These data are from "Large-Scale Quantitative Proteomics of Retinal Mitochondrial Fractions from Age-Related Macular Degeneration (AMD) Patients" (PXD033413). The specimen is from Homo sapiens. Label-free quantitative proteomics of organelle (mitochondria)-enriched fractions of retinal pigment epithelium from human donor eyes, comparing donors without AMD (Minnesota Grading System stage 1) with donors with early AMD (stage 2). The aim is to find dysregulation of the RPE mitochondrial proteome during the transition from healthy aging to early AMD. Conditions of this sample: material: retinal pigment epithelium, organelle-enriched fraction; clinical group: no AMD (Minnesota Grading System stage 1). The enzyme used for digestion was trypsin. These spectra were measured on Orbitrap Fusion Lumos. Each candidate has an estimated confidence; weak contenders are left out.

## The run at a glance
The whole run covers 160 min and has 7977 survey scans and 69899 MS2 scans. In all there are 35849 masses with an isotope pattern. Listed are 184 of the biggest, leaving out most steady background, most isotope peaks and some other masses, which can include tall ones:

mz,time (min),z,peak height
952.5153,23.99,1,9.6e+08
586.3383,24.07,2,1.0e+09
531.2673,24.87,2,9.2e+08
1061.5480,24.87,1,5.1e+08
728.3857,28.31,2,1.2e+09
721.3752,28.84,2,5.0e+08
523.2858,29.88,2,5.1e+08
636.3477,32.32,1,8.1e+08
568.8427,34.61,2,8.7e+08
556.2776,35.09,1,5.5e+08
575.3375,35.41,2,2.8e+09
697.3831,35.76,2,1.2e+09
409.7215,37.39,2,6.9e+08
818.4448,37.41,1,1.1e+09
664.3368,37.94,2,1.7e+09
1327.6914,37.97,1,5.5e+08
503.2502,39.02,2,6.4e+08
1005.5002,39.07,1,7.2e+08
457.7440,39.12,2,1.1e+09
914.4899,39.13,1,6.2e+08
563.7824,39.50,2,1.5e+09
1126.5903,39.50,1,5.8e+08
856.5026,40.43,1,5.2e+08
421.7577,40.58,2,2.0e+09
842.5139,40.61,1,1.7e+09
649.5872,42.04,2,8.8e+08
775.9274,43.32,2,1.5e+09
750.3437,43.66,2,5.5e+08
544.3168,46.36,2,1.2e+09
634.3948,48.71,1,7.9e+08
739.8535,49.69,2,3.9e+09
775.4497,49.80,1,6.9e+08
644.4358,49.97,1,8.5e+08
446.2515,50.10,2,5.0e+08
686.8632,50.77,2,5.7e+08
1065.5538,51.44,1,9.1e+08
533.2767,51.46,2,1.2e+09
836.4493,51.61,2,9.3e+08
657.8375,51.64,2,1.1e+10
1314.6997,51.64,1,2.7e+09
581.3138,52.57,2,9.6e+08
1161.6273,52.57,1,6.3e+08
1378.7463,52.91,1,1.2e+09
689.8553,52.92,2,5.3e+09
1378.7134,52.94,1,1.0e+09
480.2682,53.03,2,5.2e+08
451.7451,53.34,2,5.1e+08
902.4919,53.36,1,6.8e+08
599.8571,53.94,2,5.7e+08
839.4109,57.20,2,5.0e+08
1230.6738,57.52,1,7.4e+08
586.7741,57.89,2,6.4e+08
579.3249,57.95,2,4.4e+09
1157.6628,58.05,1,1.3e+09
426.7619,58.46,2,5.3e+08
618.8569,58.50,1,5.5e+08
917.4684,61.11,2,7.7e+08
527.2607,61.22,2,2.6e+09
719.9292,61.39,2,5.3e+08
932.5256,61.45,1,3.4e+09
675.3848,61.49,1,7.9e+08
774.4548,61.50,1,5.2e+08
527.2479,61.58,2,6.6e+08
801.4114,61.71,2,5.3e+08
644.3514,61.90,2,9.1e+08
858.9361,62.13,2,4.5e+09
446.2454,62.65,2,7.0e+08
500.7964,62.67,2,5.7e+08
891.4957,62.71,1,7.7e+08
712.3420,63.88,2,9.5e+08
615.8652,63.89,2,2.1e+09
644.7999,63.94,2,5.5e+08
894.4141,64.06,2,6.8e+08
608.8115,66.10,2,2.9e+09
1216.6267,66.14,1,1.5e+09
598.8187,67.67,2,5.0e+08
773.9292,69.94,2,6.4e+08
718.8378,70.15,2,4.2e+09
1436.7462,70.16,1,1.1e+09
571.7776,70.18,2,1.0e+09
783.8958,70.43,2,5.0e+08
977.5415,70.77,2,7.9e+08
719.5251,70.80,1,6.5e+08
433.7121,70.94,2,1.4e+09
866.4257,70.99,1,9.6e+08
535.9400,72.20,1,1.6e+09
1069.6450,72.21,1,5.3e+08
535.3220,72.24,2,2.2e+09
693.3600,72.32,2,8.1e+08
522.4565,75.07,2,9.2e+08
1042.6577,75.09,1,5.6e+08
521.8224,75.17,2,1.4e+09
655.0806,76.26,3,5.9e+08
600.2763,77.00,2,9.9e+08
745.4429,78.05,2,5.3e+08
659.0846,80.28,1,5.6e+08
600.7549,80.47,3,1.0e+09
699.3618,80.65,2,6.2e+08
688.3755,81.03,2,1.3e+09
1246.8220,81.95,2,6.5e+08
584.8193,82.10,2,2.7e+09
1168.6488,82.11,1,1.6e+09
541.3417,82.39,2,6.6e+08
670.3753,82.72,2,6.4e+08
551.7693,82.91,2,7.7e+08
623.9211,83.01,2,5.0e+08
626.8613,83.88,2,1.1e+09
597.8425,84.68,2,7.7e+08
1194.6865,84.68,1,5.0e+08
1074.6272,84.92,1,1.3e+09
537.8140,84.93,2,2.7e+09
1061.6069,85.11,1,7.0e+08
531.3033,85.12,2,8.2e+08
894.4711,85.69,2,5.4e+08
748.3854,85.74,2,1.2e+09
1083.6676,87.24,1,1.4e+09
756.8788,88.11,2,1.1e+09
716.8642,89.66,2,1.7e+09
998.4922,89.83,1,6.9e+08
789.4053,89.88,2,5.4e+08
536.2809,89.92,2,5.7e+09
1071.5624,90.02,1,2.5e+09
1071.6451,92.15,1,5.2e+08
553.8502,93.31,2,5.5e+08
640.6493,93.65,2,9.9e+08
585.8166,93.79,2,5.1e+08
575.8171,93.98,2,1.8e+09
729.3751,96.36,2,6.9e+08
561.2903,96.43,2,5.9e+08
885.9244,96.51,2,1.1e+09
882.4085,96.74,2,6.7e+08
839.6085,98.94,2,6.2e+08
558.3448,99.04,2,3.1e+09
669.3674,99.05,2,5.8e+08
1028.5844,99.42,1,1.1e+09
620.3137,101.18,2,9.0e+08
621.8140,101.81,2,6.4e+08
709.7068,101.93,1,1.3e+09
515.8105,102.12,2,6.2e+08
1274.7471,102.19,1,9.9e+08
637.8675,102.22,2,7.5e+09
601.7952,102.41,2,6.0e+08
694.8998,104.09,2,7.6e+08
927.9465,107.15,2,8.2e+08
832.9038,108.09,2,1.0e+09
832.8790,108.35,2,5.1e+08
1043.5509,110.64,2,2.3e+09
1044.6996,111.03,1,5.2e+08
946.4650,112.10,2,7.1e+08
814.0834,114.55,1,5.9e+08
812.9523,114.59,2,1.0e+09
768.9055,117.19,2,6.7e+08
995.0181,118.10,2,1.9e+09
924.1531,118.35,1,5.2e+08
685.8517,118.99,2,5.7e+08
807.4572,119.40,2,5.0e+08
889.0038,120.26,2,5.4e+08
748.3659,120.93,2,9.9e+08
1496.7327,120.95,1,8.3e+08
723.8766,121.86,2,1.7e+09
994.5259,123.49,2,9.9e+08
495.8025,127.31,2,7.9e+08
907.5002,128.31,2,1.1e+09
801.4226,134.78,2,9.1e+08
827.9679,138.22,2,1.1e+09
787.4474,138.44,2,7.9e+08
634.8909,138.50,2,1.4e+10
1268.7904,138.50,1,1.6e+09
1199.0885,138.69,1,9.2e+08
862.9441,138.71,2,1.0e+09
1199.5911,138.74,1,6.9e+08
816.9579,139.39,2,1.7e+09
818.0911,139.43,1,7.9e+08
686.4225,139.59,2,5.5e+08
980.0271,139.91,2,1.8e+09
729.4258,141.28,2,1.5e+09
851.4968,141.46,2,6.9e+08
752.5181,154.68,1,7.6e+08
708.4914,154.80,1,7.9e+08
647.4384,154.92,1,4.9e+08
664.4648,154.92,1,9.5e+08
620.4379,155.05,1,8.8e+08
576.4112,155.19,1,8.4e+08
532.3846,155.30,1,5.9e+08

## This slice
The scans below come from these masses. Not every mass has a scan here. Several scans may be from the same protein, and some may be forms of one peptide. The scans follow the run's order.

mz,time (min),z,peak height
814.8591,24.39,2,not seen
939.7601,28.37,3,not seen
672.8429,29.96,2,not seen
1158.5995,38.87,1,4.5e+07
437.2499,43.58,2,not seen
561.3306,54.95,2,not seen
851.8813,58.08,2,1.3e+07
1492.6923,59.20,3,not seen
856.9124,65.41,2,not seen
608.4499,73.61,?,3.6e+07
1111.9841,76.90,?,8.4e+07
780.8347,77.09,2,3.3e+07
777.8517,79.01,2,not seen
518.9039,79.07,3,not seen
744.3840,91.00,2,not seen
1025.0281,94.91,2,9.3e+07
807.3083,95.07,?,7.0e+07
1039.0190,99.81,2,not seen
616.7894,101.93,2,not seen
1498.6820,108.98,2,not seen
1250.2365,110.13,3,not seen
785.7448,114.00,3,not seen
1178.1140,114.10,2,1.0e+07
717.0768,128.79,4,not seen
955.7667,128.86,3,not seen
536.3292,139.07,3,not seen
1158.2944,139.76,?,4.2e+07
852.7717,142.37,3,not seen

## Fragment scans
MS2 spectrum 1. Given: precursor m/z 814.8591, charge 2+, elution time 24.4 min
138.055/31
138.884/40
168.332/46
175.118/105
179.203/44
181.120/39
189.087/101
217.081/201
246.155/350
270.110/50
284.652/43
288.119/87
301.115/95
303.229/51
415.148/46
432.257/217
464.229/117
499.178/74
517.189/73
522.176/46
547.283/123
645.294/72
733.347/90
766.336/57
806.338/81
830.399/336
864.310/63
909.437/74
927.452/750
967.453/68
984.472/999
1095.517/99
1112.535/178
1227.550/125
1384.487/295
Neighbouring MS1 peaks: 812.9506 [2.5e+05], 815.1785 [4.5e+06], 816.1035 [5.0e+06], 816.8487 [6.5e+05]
Ranking:
- SEANDQGPPGEDGVTR [0.99]
From: Thioredoxin-related transmembrane protein 4 (TMX4, Q9H1E5)
Peak assignments:
y10: 984.47
y9: 927.45
y8: 830.40
y4: 432.26
b2: 217.08
y11: 1112.54
y12: 1227.55
y5: 547.28
y9(2+): 464.23
y1: 175.12
a2: 189.09
int. AND: 301.12
y7: 733.35
b3: 288.12
y9-18: 909.44
b5-18: 499.18
b5: 517.19
y10-17: 967.45
b3-18: 270.11

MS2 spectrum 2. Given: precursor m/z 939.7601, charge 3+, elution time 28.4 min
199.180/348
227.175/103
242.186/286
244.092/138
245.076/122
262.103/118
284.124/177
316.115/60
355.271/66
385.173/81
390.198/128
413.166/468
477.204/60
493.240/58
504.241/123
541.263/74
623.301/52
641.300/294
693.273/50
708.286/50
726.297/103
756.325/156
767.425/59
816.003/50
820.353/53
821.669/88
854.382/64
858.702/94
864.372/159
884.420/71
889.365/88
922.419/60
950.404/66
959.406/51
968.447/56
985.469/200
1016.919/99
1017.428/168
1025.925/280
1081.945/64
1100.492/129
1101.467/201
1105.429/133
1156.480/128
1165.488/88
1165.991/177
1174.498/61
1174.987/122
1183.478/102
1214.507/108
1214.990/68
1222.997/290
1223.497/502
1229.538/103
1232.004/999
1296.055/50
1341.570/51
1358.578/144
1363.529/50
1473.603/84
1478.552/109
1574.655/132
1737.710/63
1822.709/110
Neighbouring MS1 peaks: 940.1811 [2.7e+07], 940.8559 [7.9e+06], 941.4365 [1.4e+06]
Ranking:
- LLKPGEEPSEYTDEEDTKDHNKQD [0.99]
From: Membrane-associated progesterone receptor component 2 (PGRMC2, O15173)
Peak assignments:
y21(2+): 1232.00
y21-17(2+): 1223.50
int. PGEE: 413.17
a2: 199.18
y5: 641.30
y21-18(2+): 1223.00
int. LK: 242.19
y17(2+): 1025.93
y8: 985.47
int. PGE: 284.12
y17-18(2+)+i: 1017.43
y22(3+): 864.37
y6: 756.33
y11: 1358.58
y2-18: 244.09
y13: 1574.66
y9: 1100.49
y3: 390.20
y4: 504.24
y2-17: 245.08
y2: 262.10
b2: 227.18
y10: 1229.54
y20(2+): 1183.48
y17-18(2+): 1016.92
y21(3+): 821.67
y12: 1473.60
y7: 884.42
b3: 355.27
y14: 1737.71
int. GEE: 316.12
b7: 767.43
y8(2+): 493.24
y8-17: 968.45
int. PSEYTD: 693.27
y22(2+): 1296.06

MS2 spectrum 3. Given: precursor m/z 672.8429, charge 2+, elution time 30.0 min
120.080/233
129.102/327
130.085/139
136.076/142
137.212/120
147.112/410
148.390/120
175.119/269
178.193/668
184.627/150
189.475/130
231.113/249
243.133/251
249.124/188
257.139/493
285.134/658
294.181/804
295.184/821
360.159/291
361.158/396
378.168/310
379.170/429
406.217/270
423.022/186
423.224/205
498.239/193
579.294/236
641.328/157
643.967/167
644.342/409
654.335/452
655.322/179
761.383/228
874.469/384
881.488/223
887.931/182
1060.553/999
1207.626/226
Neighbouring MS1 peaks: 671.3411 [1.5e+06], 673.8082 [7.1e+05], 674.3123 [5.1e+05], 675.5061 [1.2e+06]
Ranking:
- HFWIESNQKR [0.99]
From: Cytochrome P450 4V2 (CYP4V2, Q6ZWL3)
Peak assignments:
y8: 1060.55
b2: 285.13
a2: 257.14
y7: 874.47
y1: 175.12
imm F: 120.08
y6: 761.38
y9: 1207.63

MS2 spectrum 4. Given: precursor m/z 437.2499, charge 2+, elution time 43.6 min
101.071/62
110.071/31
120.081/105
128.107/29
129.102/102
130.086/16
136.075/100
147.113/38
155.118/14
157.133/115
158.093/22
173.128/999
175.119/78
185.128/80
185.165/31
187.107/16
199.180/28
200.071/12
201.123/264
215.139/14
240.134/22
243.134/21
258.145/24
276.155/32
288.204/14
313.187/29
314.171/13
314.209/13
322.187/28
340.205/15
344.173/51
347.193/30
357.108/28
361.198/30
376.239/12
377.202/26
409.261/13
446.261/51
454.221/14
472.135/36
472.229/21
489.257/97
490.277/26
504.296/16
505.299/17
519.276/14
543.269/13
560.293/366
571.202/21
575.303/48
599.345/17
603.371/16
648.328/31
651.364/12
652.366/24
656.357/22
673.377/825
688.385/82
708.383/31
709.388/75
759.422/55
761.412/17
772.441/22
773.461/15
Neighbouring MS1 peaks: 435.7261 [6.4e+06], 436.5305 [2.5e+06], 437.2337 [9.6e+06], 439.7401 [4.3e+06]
Ranking:
- TVIAQWR [0.99]
From: Fatty-acid amide hydrolase 1 (FAAH, O00519)
Peak assignments:
a2: 173.13
y5: 673.38
y4: 560.29
b2: 201.12
int. IA-28: 157.13
y3: 489.26
int. IA: 185.13
y1: 175.12
imm Q: 101.07
y2-17: 344.17
y2: 361.20
int. IAQ: 313.19
y6: 772.44
y5-17: 656.36
y1-17: 158.09
y3-17: 472.23
b3: 314.21
y4-17: 543.27

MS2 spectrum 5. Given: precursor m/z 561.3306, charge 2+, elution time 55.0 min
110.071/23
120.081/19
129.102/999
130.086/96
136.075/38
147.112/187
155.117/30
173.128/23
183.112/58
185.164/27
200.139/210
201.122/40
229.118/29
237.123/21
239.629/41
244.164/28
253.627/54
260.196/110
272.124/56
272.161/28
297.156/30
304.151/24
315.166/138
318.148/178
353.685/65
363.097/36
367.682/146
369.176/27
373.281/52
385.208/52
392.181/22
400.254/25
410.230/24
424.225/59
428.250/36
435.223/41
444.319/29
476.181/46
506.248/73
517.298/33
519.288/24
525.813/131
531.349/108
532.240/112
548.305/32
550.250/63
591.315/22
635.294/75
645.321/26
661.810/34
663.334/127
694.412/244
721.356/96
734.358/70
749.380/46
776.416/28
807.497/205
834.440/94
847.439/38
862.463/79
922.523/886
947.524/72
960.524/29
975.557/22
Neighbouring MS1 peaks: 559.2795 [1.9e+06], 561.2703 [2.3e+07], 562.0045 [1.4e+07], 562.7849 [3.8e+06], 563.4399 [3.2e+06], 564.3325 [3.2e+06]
Ranking:
- AKDLYSALIK [0.99]
From: CAAX prenyl protease 1 homolog (ZMPSTE24, O75844)
Peak assignments:
y1-18: 129.10
y8: 922.52
y6: 694.41
b2: 200.14
y7: 807.50
y1: 147.11
b3: 315.17
y9(2+): 525.81
y2: 260.20
y5: 531.35
y1-17: 130.09
b8: 862.46
b2-17: 183.11
y3: 373.28
b7: 749.38
int. LYSA: 435.22
int. DL-28: 201.12
imm Y: 136.08
b4: 428.25
y9-17(2+): 517.30
b3-18: 297.16
int. DL: 229.12
y4: 444.32
int. SAL: 272.16
a4: 400.25
b5: 591.32
b9: 975.56
int. DLY: 392.18
Probably mixed in: DRPHEVLLC[Carbamidomethyl]SDLVK [z=3] - b4 506.25, y6 721.36, b6 734.36, y7 834.44, b7 847.44, y8 947.52, b8 960.52

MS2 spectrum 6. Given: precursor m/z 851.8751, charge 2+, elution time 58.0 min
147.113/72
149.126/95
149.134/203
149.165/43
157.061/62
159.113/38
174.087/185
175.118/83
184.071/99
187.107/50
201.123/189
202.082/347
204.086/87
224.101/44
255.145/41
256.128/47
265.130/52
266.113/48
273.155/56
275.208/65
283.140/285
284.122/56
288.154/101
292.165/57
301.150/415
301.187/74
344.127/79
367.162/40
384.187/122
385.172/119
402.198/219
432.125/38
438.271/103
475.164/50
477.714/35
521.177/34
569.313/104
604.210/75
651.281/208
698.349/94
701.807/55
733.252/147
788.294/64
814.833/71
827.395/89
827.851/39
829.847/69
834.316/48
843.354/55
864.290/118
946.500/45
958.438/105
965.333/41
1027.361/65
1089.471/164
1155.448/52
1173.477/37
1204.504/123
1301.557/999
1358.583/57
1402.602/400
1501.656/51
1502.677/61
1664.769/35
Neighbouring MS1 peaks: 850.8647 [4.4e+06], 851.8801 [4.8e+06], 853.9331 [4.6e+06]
Ranking:
- NSVTPDMMEEMYKK [0.99]
From: Large ribosomal subunit protein uL18 (RPL5, P46777)
Peak assignments:
y10: 1301.56
b3: 301.15
y11: 1402.60
b2: 202.08
b3-18: 283.14
b4: 402.20
y10(2+): 651.28
int. VT: 201.12
a2: 174.09
y8: 1089.47
int. PDMMEE: 733.25
y9: 1204.50
b4-18: 384.19
b4-17: 385.17
y7: 958.44
y4: 569.31
y3: 438.27
int. SVT: 288.15
b2-18: 184.07
y5: 698.35
y6: 827.40
int. PDM: 344.13
int. PDMME: 604.21
y1: 147.11
y2: 275.21
int. YK: 292.17
a3: 273.16
b3-17: 284.12
y11(2+): 701.81
precursor-17(2+): 843.35
y12: 1501.66
int. SV: 187.11
int. PDMM: 475.16
int. SV-28: 159.11
int. MMEE: 521.18

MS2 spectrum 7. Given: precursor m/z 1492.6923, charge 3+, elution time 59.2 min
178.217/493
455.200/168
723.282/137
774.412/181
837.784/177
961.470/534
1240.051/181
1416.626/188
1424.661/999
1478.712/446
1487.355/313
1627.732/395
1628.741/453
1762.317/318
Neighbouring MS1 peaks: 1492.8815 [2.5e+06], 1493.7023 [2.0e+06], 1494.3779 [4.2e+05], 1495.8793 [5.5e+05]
Ranking: no peptide assigned

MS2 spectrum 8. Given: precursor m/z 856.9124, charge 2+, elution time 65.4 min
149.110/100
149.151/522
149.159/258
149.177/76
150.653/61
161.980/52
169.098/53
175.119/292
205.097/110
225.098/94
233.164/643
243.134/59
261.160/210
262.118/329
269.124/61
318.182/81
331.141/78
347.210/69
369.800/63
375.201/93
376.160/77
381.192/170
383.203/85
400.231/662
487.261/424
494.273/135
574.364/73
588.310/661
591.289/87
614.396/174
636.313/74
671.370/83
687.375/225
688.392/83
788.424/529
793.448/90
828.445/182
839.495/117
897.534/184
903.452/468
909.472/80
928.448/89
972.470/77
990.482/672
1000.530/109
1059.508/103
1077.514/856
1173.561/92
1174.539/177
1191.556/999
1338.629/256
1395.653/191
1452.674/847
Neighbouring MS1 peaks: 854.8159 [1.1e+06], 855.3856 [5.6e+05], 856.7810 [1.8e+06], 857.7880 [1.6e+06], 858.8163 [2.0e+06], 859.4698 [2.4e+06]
Ranking:
- LFGGFNSSDTVTSPQR [0.99]
From: Proto-oncogene tyrosine-protein kinase Src (SRC, P12931)
Peak assignments:
y11: 1191.56
y10: 1077.51
y14: 1452.67
y9: 990.48
y3: 400.23
y5: 588.31
a2: 233.16
y7: 788.42
y8: 903.45
y4: 487.26
int. FN: 262.12
y1: 175.12
y12: 1338.63
y6: 687.38
b2: 261.16
y13: 1395.65
y11-17: 1174.54
int. FG: 205.10
y10-18: 1059.51
b4: 375.20
y3-17: 383.20
b3: 318.18
y9-18: 972.47
int. GGFN: 376.16
b6: 636.31

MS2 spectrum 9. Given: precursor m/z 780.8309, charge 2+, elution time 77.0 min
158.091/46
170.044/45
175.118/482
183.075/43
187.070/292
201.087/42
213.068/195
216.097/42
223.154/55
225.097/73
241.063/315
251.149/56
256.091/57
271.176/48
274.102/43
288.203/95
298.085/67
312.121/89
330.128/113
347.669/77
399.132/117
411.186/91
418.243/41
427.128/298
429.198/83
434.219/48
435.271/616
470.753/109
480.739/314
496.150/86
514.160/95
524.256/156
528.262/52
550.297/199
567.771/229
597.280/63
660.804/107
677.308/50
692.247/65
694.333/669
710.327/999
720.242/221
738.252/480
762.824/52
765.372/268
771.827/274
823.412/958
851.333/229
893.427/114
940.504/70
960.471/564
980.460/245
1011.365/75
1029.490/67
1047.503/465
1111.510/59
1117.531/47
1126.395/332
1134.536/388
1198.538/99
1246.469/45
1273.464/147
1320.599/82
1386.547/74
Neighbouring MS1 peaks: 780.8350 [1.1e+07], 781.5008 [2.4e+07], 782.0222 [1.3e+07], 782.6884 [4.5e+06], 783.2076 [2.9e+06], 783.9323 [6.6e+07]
Ranking:
- C[Pyro-carbamidomethyl]PGESSHIC[Carbamidomethyl]DFIR [0.75]
- something unlisted [0.25]
From: Palmitoyl-protein thioesterase 1 (PPT1, P50897), if the peptide is right
Peak assignments:
y5: 710.33
y6: 823.41
y3: 435.27
y7: 960.47
y1: 175.12
b7: 738.25
y8: 1047.50
y9: 1134.54
b10: 1126.40
b2: 241.06
y7(2+): 480.74
b4: 427.13
int. GE: 187.07
precursor-18(2+): 771.83
y9(2+): 567.77
b8: 851.33
b7-18: 720.24
y4: 550.30
a2: 213.07
y8(2+): 524.26
b11: 1273.46
a4: 399.13
y11(2+): 660.80
y2: 288.20
b5: 514.16
b5-18: 496.15
y11: 1320.60
b9: 1011.37
b12: 1386.55
int. SH: 225.10
b3: 298.09
y8-18: 1029.49
int. GES-18: 256.09
int. HI: 251.15
int. HI-28: 223.15
y2-17: 271.18
y1-17: 158.09
int. GES: 274.10
y3-17: 418.24

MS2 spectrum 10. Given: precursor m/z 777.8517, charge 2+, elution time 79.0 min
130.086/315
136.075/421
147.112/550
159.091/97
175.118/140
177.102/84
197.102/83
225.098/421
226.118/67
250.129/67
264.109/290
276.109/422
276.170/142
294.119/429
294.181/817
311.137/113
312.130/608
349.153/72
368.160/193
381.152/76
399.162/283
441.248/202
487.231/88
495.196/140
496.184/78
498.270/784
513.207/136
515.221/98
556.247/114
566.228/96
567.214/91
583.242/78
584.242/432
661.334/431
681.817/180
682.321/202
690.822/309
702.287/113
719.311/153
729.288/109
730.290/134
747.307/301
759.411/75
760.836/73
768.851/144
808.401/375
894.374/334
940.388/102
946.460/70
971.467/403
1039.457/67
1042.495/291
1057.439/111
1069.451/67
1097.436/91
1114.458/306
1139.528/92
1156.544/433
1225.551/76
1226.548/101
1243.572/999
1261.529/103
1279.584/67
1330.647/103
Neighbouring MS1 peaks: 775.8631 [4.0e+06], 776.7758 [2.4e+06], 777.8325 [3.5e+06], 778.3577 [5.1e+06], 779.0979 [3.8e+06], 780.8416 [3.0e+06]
Ranking:
- SSHSNAYFYGFFK [0.99]
From: CAAX prenyl protease 1 homolog (ZMPSTE24, O75844)
Peak assignments:
y10: 1243.57
y2: 294.18
y4: 498.27
b3: 312.13
y1: 147.11
y9: 1156.54
b6: 584.24
y5: 661.33
b3-18: 294.12
int. SH: 225.10
imm Y: 136.08
y7: 971.47
y6: 808.40
b8: 894.37
y1-17: 130.09
y11(2+): 690.82
b10: 1114.46
b7: 747.31
y8: 1042.50
b4: 399.16
y11-18(2+)+i: 682.32
y3: 441.25
int. FYG: 368.16
y11-18(2+): 681.82
a7: 719.31
precursor-18(2+): 768.85
y2-18: 276.17
b5-18: 495.20
b5: 513.21
a6: 556.25
int. YF: 311.14
b9: 1057.44
b7-18: 729.29
b11: 1261.53
y10-17: 1226.55
b6-18: 566.23
y9-17: 1139.53
b10-17: 1097.44
b6-17: 567.21
int. SH-28: 197.10
b5-17: 496.18
b4-18: 381.15
int. NAY: 349.15

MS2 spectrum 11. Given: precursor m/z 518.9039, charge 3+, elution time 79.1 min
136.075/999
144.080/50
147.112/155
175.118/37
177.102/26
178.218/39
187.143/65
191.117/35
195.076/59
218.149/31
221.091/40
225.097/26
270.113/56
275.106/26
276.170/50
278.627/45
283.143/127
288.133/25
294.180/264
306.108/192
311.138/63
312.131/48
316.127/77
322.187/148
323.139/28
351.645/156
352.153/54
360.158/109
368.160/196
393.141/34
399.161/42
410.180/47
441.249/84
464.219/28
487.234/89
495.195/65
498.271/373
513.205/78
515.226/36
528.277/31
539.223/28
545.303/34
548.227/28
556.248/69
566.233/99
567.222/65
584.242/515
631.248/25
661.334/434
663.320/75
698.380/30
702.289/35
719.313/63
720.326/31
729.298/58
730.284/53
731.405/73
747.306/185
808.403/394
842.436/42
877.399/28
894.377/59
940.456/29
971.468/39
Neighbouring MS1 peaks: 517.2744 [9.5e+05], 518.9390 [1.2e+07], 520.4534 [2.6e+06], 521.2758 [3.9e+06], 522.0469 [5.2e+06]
The same neutral mass as scan 10, at another charge and at about the same time. Recurring here: that scan's b8, y1, y2, y3, y4, y5, y6 and y7.
Ranking:
- SSHSNAYFYGFFK [0.99]
From: CAAX prenyl protease 1 homolog (ZMPSTE24, O75844)
Peak assignments:
imm Y: 136.08
b6: 584.24
y5: 661.33
y6: 808.40
y4: 498.27
y2: 294.18
int. FYG: 368.16
b7: 747.31
y1: 147.11
int. YF-28: 283.14
b6-18: 566.23
y3: 441.25
b5: 513.21
a6: 556.25
b6-17: 567.22
b5-18: 495.20
a7: 719.31
int. YF: 311.14
b8: 894.38
b7-18: 729.30
b7-17: 730.28
y2-18: 276.17
b3: 312.13
int. HSNA: 410.18
b4: 399.16
int. YG: 221.09
y7: 971.47
int. FYGF: 515.23
int. SH: 225.10

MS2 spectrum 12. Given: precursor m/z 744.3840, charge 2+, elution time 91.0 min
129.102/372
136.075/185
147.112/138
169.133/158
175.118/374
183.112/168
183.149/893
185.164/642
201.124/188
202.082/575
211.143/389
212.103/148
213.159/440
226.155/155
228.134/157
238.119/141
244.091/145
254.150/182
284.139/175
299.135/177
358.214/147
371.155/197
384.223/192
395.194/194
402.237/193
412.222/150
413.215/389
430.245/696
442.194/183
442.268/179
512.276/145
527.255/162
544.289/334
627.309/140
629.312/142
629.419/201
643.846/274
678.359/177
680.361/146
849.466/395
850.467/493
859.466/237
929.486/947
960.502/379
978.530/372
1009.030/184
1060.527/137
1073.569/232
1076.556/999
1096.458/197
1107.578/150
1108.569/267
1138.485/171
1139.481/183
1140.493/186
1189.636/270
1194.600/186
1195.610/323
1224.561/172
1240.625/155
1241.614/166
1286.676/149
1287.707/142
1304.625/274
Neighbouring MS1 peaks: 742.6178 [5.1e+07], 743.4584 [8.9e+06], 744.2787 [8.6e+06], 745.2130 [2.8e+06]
Ranking:
- SNPLFGQTVNPWK [0.99]
From: Fatty-acid amide hydrolase 1 (FAAH, O00519)
Peak assignments:
y9: 1076.56
y8: 929.49
y3: 430.25
b2: 202.08
y3-17: 413.22
y1-18: 129.10
y4: 544.29
y11(2+): 643.85
y10: 1189.64
b4-17: 395.19
a4: 384.22
b3: 299.14
y4-17: 527.26
b4: 412.22
y11: 1286.68
int. PLF: 358.21
y1: 147.11

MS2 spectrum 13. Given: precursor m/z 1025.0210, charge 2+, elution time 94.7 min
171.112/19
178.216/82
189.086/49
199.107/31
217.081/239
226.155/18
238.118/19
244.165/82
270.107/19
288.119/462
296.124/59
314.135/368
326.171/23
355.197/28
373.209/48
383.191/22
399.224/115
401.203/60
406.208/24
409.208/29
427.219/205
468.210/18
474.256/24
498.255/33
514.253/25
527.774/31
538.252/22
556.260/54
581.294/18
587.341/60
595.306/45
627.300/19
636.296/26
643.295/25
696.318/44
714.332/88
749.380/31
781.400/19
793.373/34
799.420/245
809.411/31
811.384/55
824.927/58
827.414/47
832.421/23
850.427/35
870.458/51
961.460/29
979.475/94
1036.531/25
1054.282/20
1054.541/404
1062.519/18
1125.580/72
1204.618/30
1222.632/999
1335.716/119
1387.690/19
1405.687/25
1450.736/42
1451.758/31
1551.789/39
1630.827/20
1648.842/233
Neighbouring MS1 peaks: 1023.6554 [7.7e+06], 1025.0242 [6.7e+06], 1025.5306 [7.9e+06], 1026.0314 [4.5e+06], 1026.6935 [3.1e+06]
Ranking:
- SEALPTDLPAPSAPDLTEPK [0.99]
From: Glucosidase 2 subunit beta (PRKCSH, P14314)
Peak assignments:
y12: 1222.63
b3: 288.12
y10: 1054.54
int. PTD: 314.14
y7: 799.42
b2: 217.08
y16: 1648.84
int. LPTD: 427.22
y13: 1335.72
b7: 714.33
y2: 244.17
y11: 1125.58
b4: 401.20
y5: 587.34
int. PTD-18: 296.12
y16(2+): 824.93
int. PDLTE: 556.26
y8: 870.46
a2: 189.09
y3: 373.21
b8: 827.41
int. PTDLPA: 595.31
b7-18: 696.32
y14: 1450.74
y15: 1551.79
b5: 498.26
b8-18: 809.41
int. PT: 199.11
y10(2+): 527.77
y12-18: 1204.62
y3-18: 355.20
y10-18: 1036.53
y4: 474.26
int. DLP: 326.17
b4-18: 383.19
y16-18: 1630.83
b3-18: 270.11
int. PT-28: 171.11
b6-18: 581.29
int. PSAPD: 468.21
y2-18: 226.16

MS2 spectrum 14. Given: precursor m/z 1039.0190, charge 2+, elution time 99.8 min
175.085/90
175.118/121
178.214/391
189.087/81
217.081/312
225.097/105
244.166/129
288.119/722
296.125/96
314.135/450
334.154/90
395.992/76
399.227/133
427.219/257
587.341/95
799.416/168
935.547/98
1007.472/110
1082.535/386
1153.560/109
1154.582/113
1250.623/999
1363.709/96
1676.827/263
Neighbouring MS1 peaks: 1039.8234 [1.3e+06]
Against scan 13, the neutral mass is about 28.00 Da heavier. The peaks in common include scan 13's b2, b3, y2, y5 and y7. Moved by the same mass: scan 13's y10 to 1082.54, y11 to 1153.56, y12 to 1250.62, y13 to 1363.71, y16 to 1676.83.
Ranking:
- SEALPTDLPAPS[Formyl]APDLTEPK [0.85]
- something unlisted [0.15]
From: Glucosidase 2 subunit beta (PRKCSH, P14314)
Peak assignments:
y12: 1250.62
b3: 288.12
int. PTD: 314.14
y10: 1082.54
b2: 217.08
y16: 1676.83
int. LPTD: 427.22
y7: 799.42
y2: 244.17
y11: 1153.56
y13: 1363.71
int. PTD-18: 296.13
y5: 587.34
a2: 189.09

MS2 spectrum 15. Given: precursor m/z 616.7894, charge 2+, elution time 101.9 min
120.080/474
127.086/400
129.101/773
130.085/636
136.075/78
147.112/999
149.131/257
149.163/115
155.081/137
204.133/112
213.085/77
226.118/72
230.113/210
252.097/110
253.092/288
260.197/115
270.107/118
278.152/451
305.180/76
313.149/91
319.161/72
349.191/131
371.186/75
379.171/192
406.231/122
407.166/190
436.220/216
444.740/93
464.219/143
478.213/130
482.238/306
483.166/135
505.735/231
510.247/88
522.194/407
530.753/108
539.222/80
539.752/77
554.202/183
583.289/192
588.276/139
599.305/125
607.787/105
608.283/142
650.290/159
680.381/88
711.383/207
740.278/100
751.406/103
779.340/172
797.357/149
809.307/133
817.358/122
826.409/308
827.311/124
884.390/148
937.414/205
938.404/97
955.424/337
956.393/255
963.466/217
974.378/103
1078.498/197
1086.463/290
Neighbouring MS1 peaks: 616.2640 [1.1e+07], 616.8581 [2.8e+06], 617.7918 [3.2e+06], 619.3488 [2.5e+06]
Ranking:
- GPDHDKFSAMK [0.99]
From: Glucosidase 2 subunit beta (PRKCSH, P14314)
Peak assignments:
y1: 147.11
y1-18: 129.10
y1-17: 130.09
imm F: 120.08
y2: 278.15
b5: 522.19
a2: 127.09
b9: 955.42
y7: 826.41
y8(2+): 482.24
b10: 1086.46
int. DH: 253.09
y8: 963.47
y4: 436.22
y6: 711.38
b9-18: 937.41
y9: 1078.50
y5: 583.29
a4: 379.17
b4: 407.17
b7-18: 779.34
b6: 650.29
b7: 797.36
b8: 884.39
precursor-18(2+)+i: 608.28
y10(2+): 588.28
b2: 155.08
y3: 349.19
b9(2+): 478.21
b3: 270.11
b3-18: 252.10
precursor-18(2+): 607.79
b9-17: 938.40
int. PD: 213.09
y9(2+): 539.75

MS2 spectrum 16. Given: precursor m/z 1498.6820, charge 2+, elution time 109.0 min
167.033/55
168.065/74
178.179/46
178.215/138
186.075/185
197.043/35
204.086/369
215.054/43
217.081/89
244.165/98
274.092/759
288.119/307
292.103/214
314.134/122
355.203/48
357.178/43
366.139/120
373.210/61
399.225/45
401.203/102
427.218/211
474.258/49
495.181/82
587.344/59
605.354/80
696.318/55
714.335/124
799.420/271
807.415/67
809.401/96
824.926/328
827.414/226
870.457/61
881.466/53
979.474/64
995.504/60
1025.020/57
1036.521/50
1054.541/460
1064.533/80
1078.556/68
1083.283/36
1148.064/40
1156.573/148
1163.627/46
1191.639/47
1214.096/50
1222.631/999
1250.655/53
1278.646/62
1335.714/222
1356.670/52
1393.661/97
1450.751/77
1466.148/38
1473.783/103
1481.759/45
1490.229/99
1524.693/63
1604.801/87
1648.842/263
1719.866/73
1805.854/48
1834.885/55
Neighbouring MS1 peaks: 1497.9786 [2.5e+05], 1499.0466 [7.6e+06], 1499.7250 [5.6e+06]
Ranking:
- SEALPTDLPAPSAPDLTEPK + O-linked sugar of composition HexNAc1Hex1NeuAc2 (+947.323 Da) (site open) [0.90]
From: Glucosidase 2 subunit beta (PRKCSH, P14314)
Peak assignments:
y12: 1222.63
ox NeuAc-H2O: 274.09
y10: 1054.54
ox HexNAc: 204.09
y16(2+): 824.93
b3: 288.12
y7: 799.42
y16: 1648.84
b8: 827.41
y13: 1335.71
ox NeuAc: 292.10
int. LPTD: 427.22
ox HexNAc-H2O: 186.08
b7: 714.34
int. PTD: 314.13
ox HexHexNAc: 366.14
b4: 401.20
y2: 244.17
b8-18: 809.40
b2: 217.08
y14: 1450.75
ox HexNAc-2H2O: 168.07
y3: 373.21
y8: 870.46
b10: 995.50
y5: 587.34
Y0(2+): 1025.02
b7-18: 696.32
y17(2+): 881.47
y4: 474.26

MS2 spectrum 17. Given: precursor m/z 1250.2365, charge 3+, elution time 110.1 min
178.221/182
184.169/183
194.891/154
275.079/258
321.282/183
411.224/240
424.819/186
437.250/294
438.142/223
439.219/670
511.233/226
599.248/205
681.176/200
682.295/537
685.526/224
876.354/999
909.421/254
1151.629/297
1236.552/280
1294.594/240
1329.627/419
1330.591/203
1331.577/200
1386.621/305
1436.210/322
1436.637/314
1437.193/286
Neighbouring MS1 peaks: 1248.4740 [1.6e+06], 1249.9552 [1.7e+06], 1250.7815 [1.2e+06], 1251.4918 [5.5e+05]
Ranking: no peptide assigned

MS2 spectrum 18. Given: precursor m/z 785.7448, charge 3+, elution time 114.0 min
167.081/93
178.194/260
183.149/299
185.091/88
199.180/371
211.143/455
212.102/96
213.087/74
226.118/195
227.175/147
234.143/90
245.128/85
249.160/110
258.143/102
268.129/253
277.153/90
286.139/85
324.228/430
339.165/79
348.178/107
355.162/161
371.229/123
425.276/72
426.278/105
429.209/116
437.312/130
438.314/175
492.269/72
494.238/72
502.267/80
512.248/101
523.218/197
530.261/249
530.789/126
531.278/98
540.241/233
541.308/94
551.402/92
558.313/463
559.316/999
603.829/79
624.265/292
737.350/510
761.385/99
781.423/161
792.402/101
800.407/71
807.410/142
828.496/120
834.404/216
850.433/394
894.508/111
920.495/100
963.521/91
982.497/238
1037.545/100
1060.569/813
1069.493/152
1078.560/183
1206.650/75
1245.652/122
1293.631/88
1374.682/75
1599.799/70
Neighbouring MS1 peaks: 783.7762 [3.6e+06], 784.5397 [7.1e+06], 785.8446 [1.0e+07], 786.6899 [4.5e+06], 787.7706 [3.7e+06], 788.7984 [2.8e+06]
Ranking:
- IIPSTPFPQEGQPLILTC[Carbamidomethyl]ESK [0.99]
From: Cell adhesion molecule 2 (CADM2, Q8N3J6)
Peak assignments:
y9: 1060.57
y6: 737.35
b3: 324.23
y7: 850.43
a2: 199.18
y5: 624.27
int. PST-18: 268.13
int. PSTPF: 530.26
int. PQEGQ: 540.24
y4: 523.22
int. PQE: 355.16
b2: 227.18
int. PLIL: 437.31
y9(2+): 530.79
y11: 1245.65
y8: 963.52
y2: 234.14
int. PST: 286.14
y12: 1374.68
y14(2+): 800.41
y14: 1599.80

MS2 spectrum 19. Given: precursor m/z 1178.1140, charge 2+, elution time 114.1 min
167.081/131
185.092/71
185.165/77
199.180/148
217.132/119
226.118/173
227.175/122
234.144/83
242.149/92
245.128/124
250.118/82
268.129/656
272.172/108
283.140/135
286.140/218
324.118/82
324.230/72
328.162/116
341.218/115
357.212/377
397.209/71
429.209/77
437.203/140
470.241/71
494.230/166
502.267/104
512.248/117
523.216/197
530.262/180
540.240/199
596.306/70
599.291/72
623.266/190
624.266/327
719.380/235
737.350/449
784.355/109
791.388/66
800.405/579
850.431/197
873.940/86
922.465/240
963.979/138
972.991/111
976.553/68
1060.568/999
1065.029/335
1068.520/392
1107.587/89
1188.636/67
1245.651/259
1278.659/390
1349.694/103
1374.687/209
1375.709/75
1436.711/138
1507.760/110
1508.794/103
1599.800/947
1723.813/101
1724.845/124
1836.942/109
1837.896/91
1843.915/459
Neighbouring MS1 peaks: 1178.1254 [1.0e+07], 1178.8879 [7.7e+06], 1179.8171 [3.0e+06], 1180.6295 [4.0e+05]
Same neutral mass as scan 18, in a different charge state and at about the same time. Recurring here: scan 18's y5, y6, y7, y9, y11, y12, y14 and y14(2+).
Ranking:
- IIPSTPFPQEGQPLILTC[Carbamidomethyl]ESK [0.99]
From: Cell adhesion molecule 2 (CADM2, Q8N3J6)
Peak assignments:
y9: 1060.57
y14: 1599.80
int. PST-18: 268.13
y14(2+): 800.41
y16: 1843.92
y6: 737.35
y19(2+): 1065.03
y5: 624.27
y11: 1245.65
y16(2+): 922.47
int. PST: 286.14
y12: 1374.69
int. PQEGQ: 540.24
y4: 523.22
y7: 850.43
int. PSTPF: 530.26
int. PQ: 226.12
a2: 199.18
y17-18(2+): 963.98
int. GQP: 283.14
int. PS-18: 167.08
int. PF: 245.13
b2: 227.18
int. PF-28: 217.13
y17(2+): 972.99
y15(2+): 873.94
y2: 234.14
b3: 324.23
int. PFPQ: 470.24
int. PS: 185.09
y10: 1188.64
Probably mixed in: VIQAQTAFSANPANPAILSEASAPIPHDGNLYPR [z=3] - y2 272.17, b3 341.22, y6 719.38, y9 1068.52, y11 1278.66, y12 1349.69, y14 1507.76

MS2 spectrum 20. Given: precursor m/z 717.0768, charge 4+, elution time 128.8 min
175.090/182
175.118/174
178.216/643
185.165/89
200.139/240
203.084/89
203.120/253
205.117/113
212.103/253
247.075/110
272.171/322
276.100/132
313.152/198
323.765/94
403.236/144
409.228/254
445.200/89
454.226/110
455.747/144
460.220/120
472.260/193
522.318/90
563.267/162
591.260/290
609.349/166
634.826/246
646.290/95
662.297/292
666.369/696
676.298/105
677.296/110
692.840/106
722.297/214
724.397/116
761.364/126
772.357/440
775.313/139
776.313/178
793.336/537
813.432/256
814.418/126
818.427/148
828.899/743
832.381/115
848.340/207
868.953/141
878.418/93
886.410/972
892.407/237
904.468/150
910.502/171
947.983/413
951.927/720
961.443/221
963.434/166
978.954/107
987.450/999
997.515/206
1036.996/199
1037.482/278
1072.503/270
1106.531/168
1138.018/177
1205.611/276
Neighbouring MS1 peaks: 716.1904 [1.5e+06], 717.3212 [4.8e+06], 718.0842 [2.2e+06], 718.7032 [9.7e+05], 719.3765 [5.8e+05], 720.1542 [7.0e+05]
Ranking:
- MPNTFMAVAMDLC[Carbamidomethyl]DRDSPFGSIHPR [0.98]
From: Sialate O-acetylesterase (SIAE, Q9HAT2)
Peak assignments:
y17(2+): 987.45
y15(2+): 886.41
y14(2+): 828.90
y16(2+): 951.93
y6: 666.37
b7: 793.34
y13(2+): 772.36
y2: 272.17
int. PNTFMA: 662.30
b5: 591.26
y19(2+): 1072.50
y7: 813.43
y3: 409.23
int. PN: 212.10
y11(2+): 634.83
b8: 892.41
b6: 722.30
y9: 997.52
y18(2+): 1037.00
int. PNT: 313.15
int. MA-28: 175.09
b7-17: 776.31
y20(2+): 1138.02
y1: 175.12
y8: 910.50
b9: 963.43
y5: 609.35
a5: 563.27
y8(2+): 455.75
b7-18: 775.31
int. PNTF: 460.22
y3(2+): 205.12
int. MD: 247.08
y17-17(2+): 978.95
y4: 522.32
int. MA: 203.08

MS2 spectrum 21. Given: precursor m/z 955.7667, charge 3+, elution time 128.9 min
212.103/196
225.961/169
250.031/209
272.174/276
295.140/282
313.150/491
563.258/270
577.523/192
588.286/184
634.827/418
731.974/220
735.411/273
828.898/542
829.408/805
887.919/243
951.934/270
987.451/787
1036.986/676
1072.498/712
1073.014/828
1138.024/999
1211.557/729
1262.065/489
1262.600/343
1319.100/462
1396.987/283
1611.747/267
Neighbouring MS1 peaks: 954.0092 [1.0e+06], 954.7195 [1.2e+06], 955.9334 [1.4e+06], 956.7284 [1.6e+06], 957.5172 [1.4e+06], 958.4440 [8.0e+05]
Same neutral mass as scan 20, in a different charge state and at about the same time. Shared peaks include scan 20's y2, y11(2+), y14(2+), y16(2+), y17(2+), y18(2+), y19(2+) and y20(2+).
Ranking:
- MPNTFMAVAMDLC[Carbamidomethyl]DRDSPFGSIHPR [0.90]
From: Sialate O-acetylesterase (SIAE, Q9HAT2)
Peak assignments:
y20(2+): 1138.02
y14(2+)+i: 829.41
y17(2+): 987.45
y21(2+): 1211.56
y19(2+): 1072.50
y18(2+): 1036.99
y14(2+): 828.90
int. PNT: 313.15
y23(2+): 1319.10
y11(2+): 634.83
int. PNT-18: 295.14
y2: 272.17
y16(2+): 951.93
int. PN: 212.10

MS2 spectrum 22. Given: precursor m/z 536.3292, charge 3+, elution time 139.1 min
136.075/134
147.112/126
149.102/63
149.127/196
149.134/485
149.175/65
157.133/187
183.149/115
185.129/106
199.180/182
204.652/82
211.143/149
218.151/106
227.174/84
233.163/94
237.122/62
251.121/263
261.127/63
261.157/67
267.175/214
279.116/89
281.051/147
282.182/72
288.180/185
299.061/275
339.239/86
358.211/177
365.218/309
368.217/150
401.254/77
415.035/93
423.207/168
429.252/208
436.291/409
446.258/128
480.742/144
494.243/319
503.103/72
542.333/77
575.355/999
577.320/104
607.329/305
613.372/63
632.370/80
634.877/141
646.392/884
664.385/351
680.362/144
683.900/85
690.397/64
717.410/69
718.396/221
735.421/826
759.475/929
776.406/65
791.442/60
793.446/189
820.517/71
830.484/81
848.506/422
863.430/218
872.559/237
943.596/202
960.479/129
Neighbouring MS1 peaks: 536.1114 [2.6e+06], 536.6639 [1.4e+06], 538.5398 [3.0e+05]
Ranking:
- KIPPPMAIIAPLFAK [0.99]
From: Visual pigment-like receptor peropsin (RRH, O14718)
Peak assignments:
y5: 575.36
y7: 759.48
y6: 646.39
b7: 735.42
b8: 848.51
b4: 436.29
b6: 664.39
int. PPPMA: 494.24
y3: 365.22
int. PPPMAI: 607.33
y8: 872.56
b7-17: 718.40
b5(2+): 267.18
int. MAII: 429.25
y9: 943.60
int. AI-28: 157.13
y5(2+): 288.18
int. II-28: 199.18
int. PLF: 358.21
int. PPPM: 423.21
b7(2+): 368.22
int. IP: 211.14
y12(2+): 634.88
y1: 147.11
int. IP-28: 183.15
y2: 218.15
int. AI: 185.13
int. LF-28: 233.16
b3: 339.24
int. II: 227.17
int. IAP: 282.18
b7-18: 717.41
int. LF: 261.16
b12-17(2+): 613.37

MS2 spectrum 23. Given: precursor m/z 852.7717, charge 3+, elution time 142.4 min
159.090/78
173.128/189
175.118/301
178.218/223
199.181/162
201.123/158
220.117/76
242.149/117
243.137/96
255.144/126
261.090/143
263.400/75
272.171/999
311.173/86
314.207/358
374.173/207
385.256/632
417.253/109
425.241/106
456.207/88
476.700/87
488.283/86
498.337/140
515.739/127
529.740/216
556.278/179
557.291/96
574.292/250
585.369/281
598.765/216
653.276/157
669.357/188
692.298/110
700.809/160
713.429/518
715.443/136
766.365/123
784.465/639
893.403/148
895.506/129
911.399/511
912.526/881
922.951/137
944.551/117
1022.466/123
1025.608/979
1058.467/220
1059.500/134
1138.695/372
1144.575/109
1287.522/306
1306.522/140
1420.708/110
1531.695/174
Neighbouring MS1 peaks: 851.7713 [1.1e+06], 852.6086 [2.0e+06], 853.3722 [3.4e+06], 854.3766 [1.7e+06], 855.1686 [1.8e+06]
Ranking:
- SQSHPAMTAFC[Carbamidomethyl]SLLLQAQSLLPR [0.99]
From: Receptor for retinol uptake STRA6 (STRA6, Q9BX79)
Peak assignments:
y2: 272.17
y9: 1025.61
y8: 912.53
y7: 784.47
y3: 385.26
y6: 713.43
b9: 911.40
y10: 1138.70
int. SLL: 314.21
b12-18: 1287.52
y1: 175.12
y5: 585.37
b10: 1058.47
b10(2+): 529.74
int. SL-28: 173.13
b14: 1531.70
b13-18(2+): 700.81
int. SL: 201.12
b12(2+): 653.28
b9-18: 893.40
y4: 498.34
y8-17: 895.51
y2-17: 255.14
b14(2+): 766.37
int. LQ: 242.15
b9(2+): 456.21

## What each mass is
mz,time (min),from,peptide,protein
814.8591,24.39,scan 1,SEANDQGPPGEDGVTR,TMX4
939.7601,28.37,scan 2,LLKPGEEPSEYTDEEDTKDHNKQD,PGRMC2
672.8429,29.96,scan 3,HFWIESNQKR,CYP4V2
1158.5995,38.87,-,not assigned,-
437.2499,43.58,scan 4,TVIAQWR,FAAH
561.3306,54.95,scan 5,AKDLYSALIK,ZMPSTE24
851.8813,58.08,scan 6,NSVTPDMMEEMYKK,RPL5
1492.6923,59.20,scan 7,not assigned,-
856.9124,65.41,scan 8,LFGGFNSSDTVTSPQR,SRC
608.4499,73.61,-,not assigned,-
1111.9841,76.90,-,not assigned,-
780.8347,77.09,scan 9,C[Pyro-carbamidomethyl]PGESSHIC[Carbamidomethyl]DFIR (uncertain),"PPT1, if the peptide is right"
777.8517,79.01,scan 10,SSHSNAYFYGFFK,ZMPSTE24
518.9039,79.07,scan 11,SSHSNAYFYGFFK,ZMPSTE24
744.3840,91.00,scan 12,SNPLFGQTVNPWK,FAAH
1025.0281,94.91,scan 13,SEALPTDLPAPSAPDLTEPK,PRKCSH
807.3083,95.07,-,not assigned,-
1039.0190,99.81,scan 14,SEALPTDLPAPS[Formyl]APDLTEPK,PRKCSH
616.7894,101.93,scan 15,GPDHDKFSAMK,PRKCSH
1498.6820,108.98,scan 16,SEALPTDLPAPSAPDLTEPK with O-linked sugar of composition HexNAc1Hex1NeuAc2 (+947.323 Da) (unlocalised),PRKCSH
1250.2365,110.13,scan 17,not assigned,-
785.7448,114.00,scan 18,IIPSTPFPQEGQPLILTC[Carbamidomethyl]ESK,CADM2
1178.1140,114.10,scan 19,IIPSTPFPQEGQPLILTC[Carbamidomethyl]ESK,CADM2
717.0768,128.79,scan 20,MPNTFMAVAMDLC[Carbamidomethyl]DRDSPFGSIHPR,SIAE
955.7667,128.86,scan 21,MPNTFMAVAMDLC[Carbamidomethyl]DRDSPFGSIHPR,SIAE
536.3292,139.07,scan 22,KIPPPMAIIAPLFAK,RRH
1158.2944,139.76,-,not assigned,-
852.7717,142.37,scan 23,SQSHPAMTAFC[Carbamidomethyl]SLLLQAQSLLPR,STRA6

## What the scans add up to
- Scans 4 and 12: 2 peptides of Fatty-acid amide hydrolase 1 (FAAH, O00519). These scans cover residues 197-209 and 457-463 of its 579 residues.
- Scans 5, 10 and 11: 2 peptides of CAAX prenyl protease 1 homolog (ZMPSTE24, O75844). These scans cover residues 261-273 and 428-437 of its 475 residues.
- Scans 13, 14, 15 and 16: 2 peptides of Glucosidase 2 subunit beta (PRKCSH, P14314). These scans cover residues 282-301 and 454-464 of its 528 residues.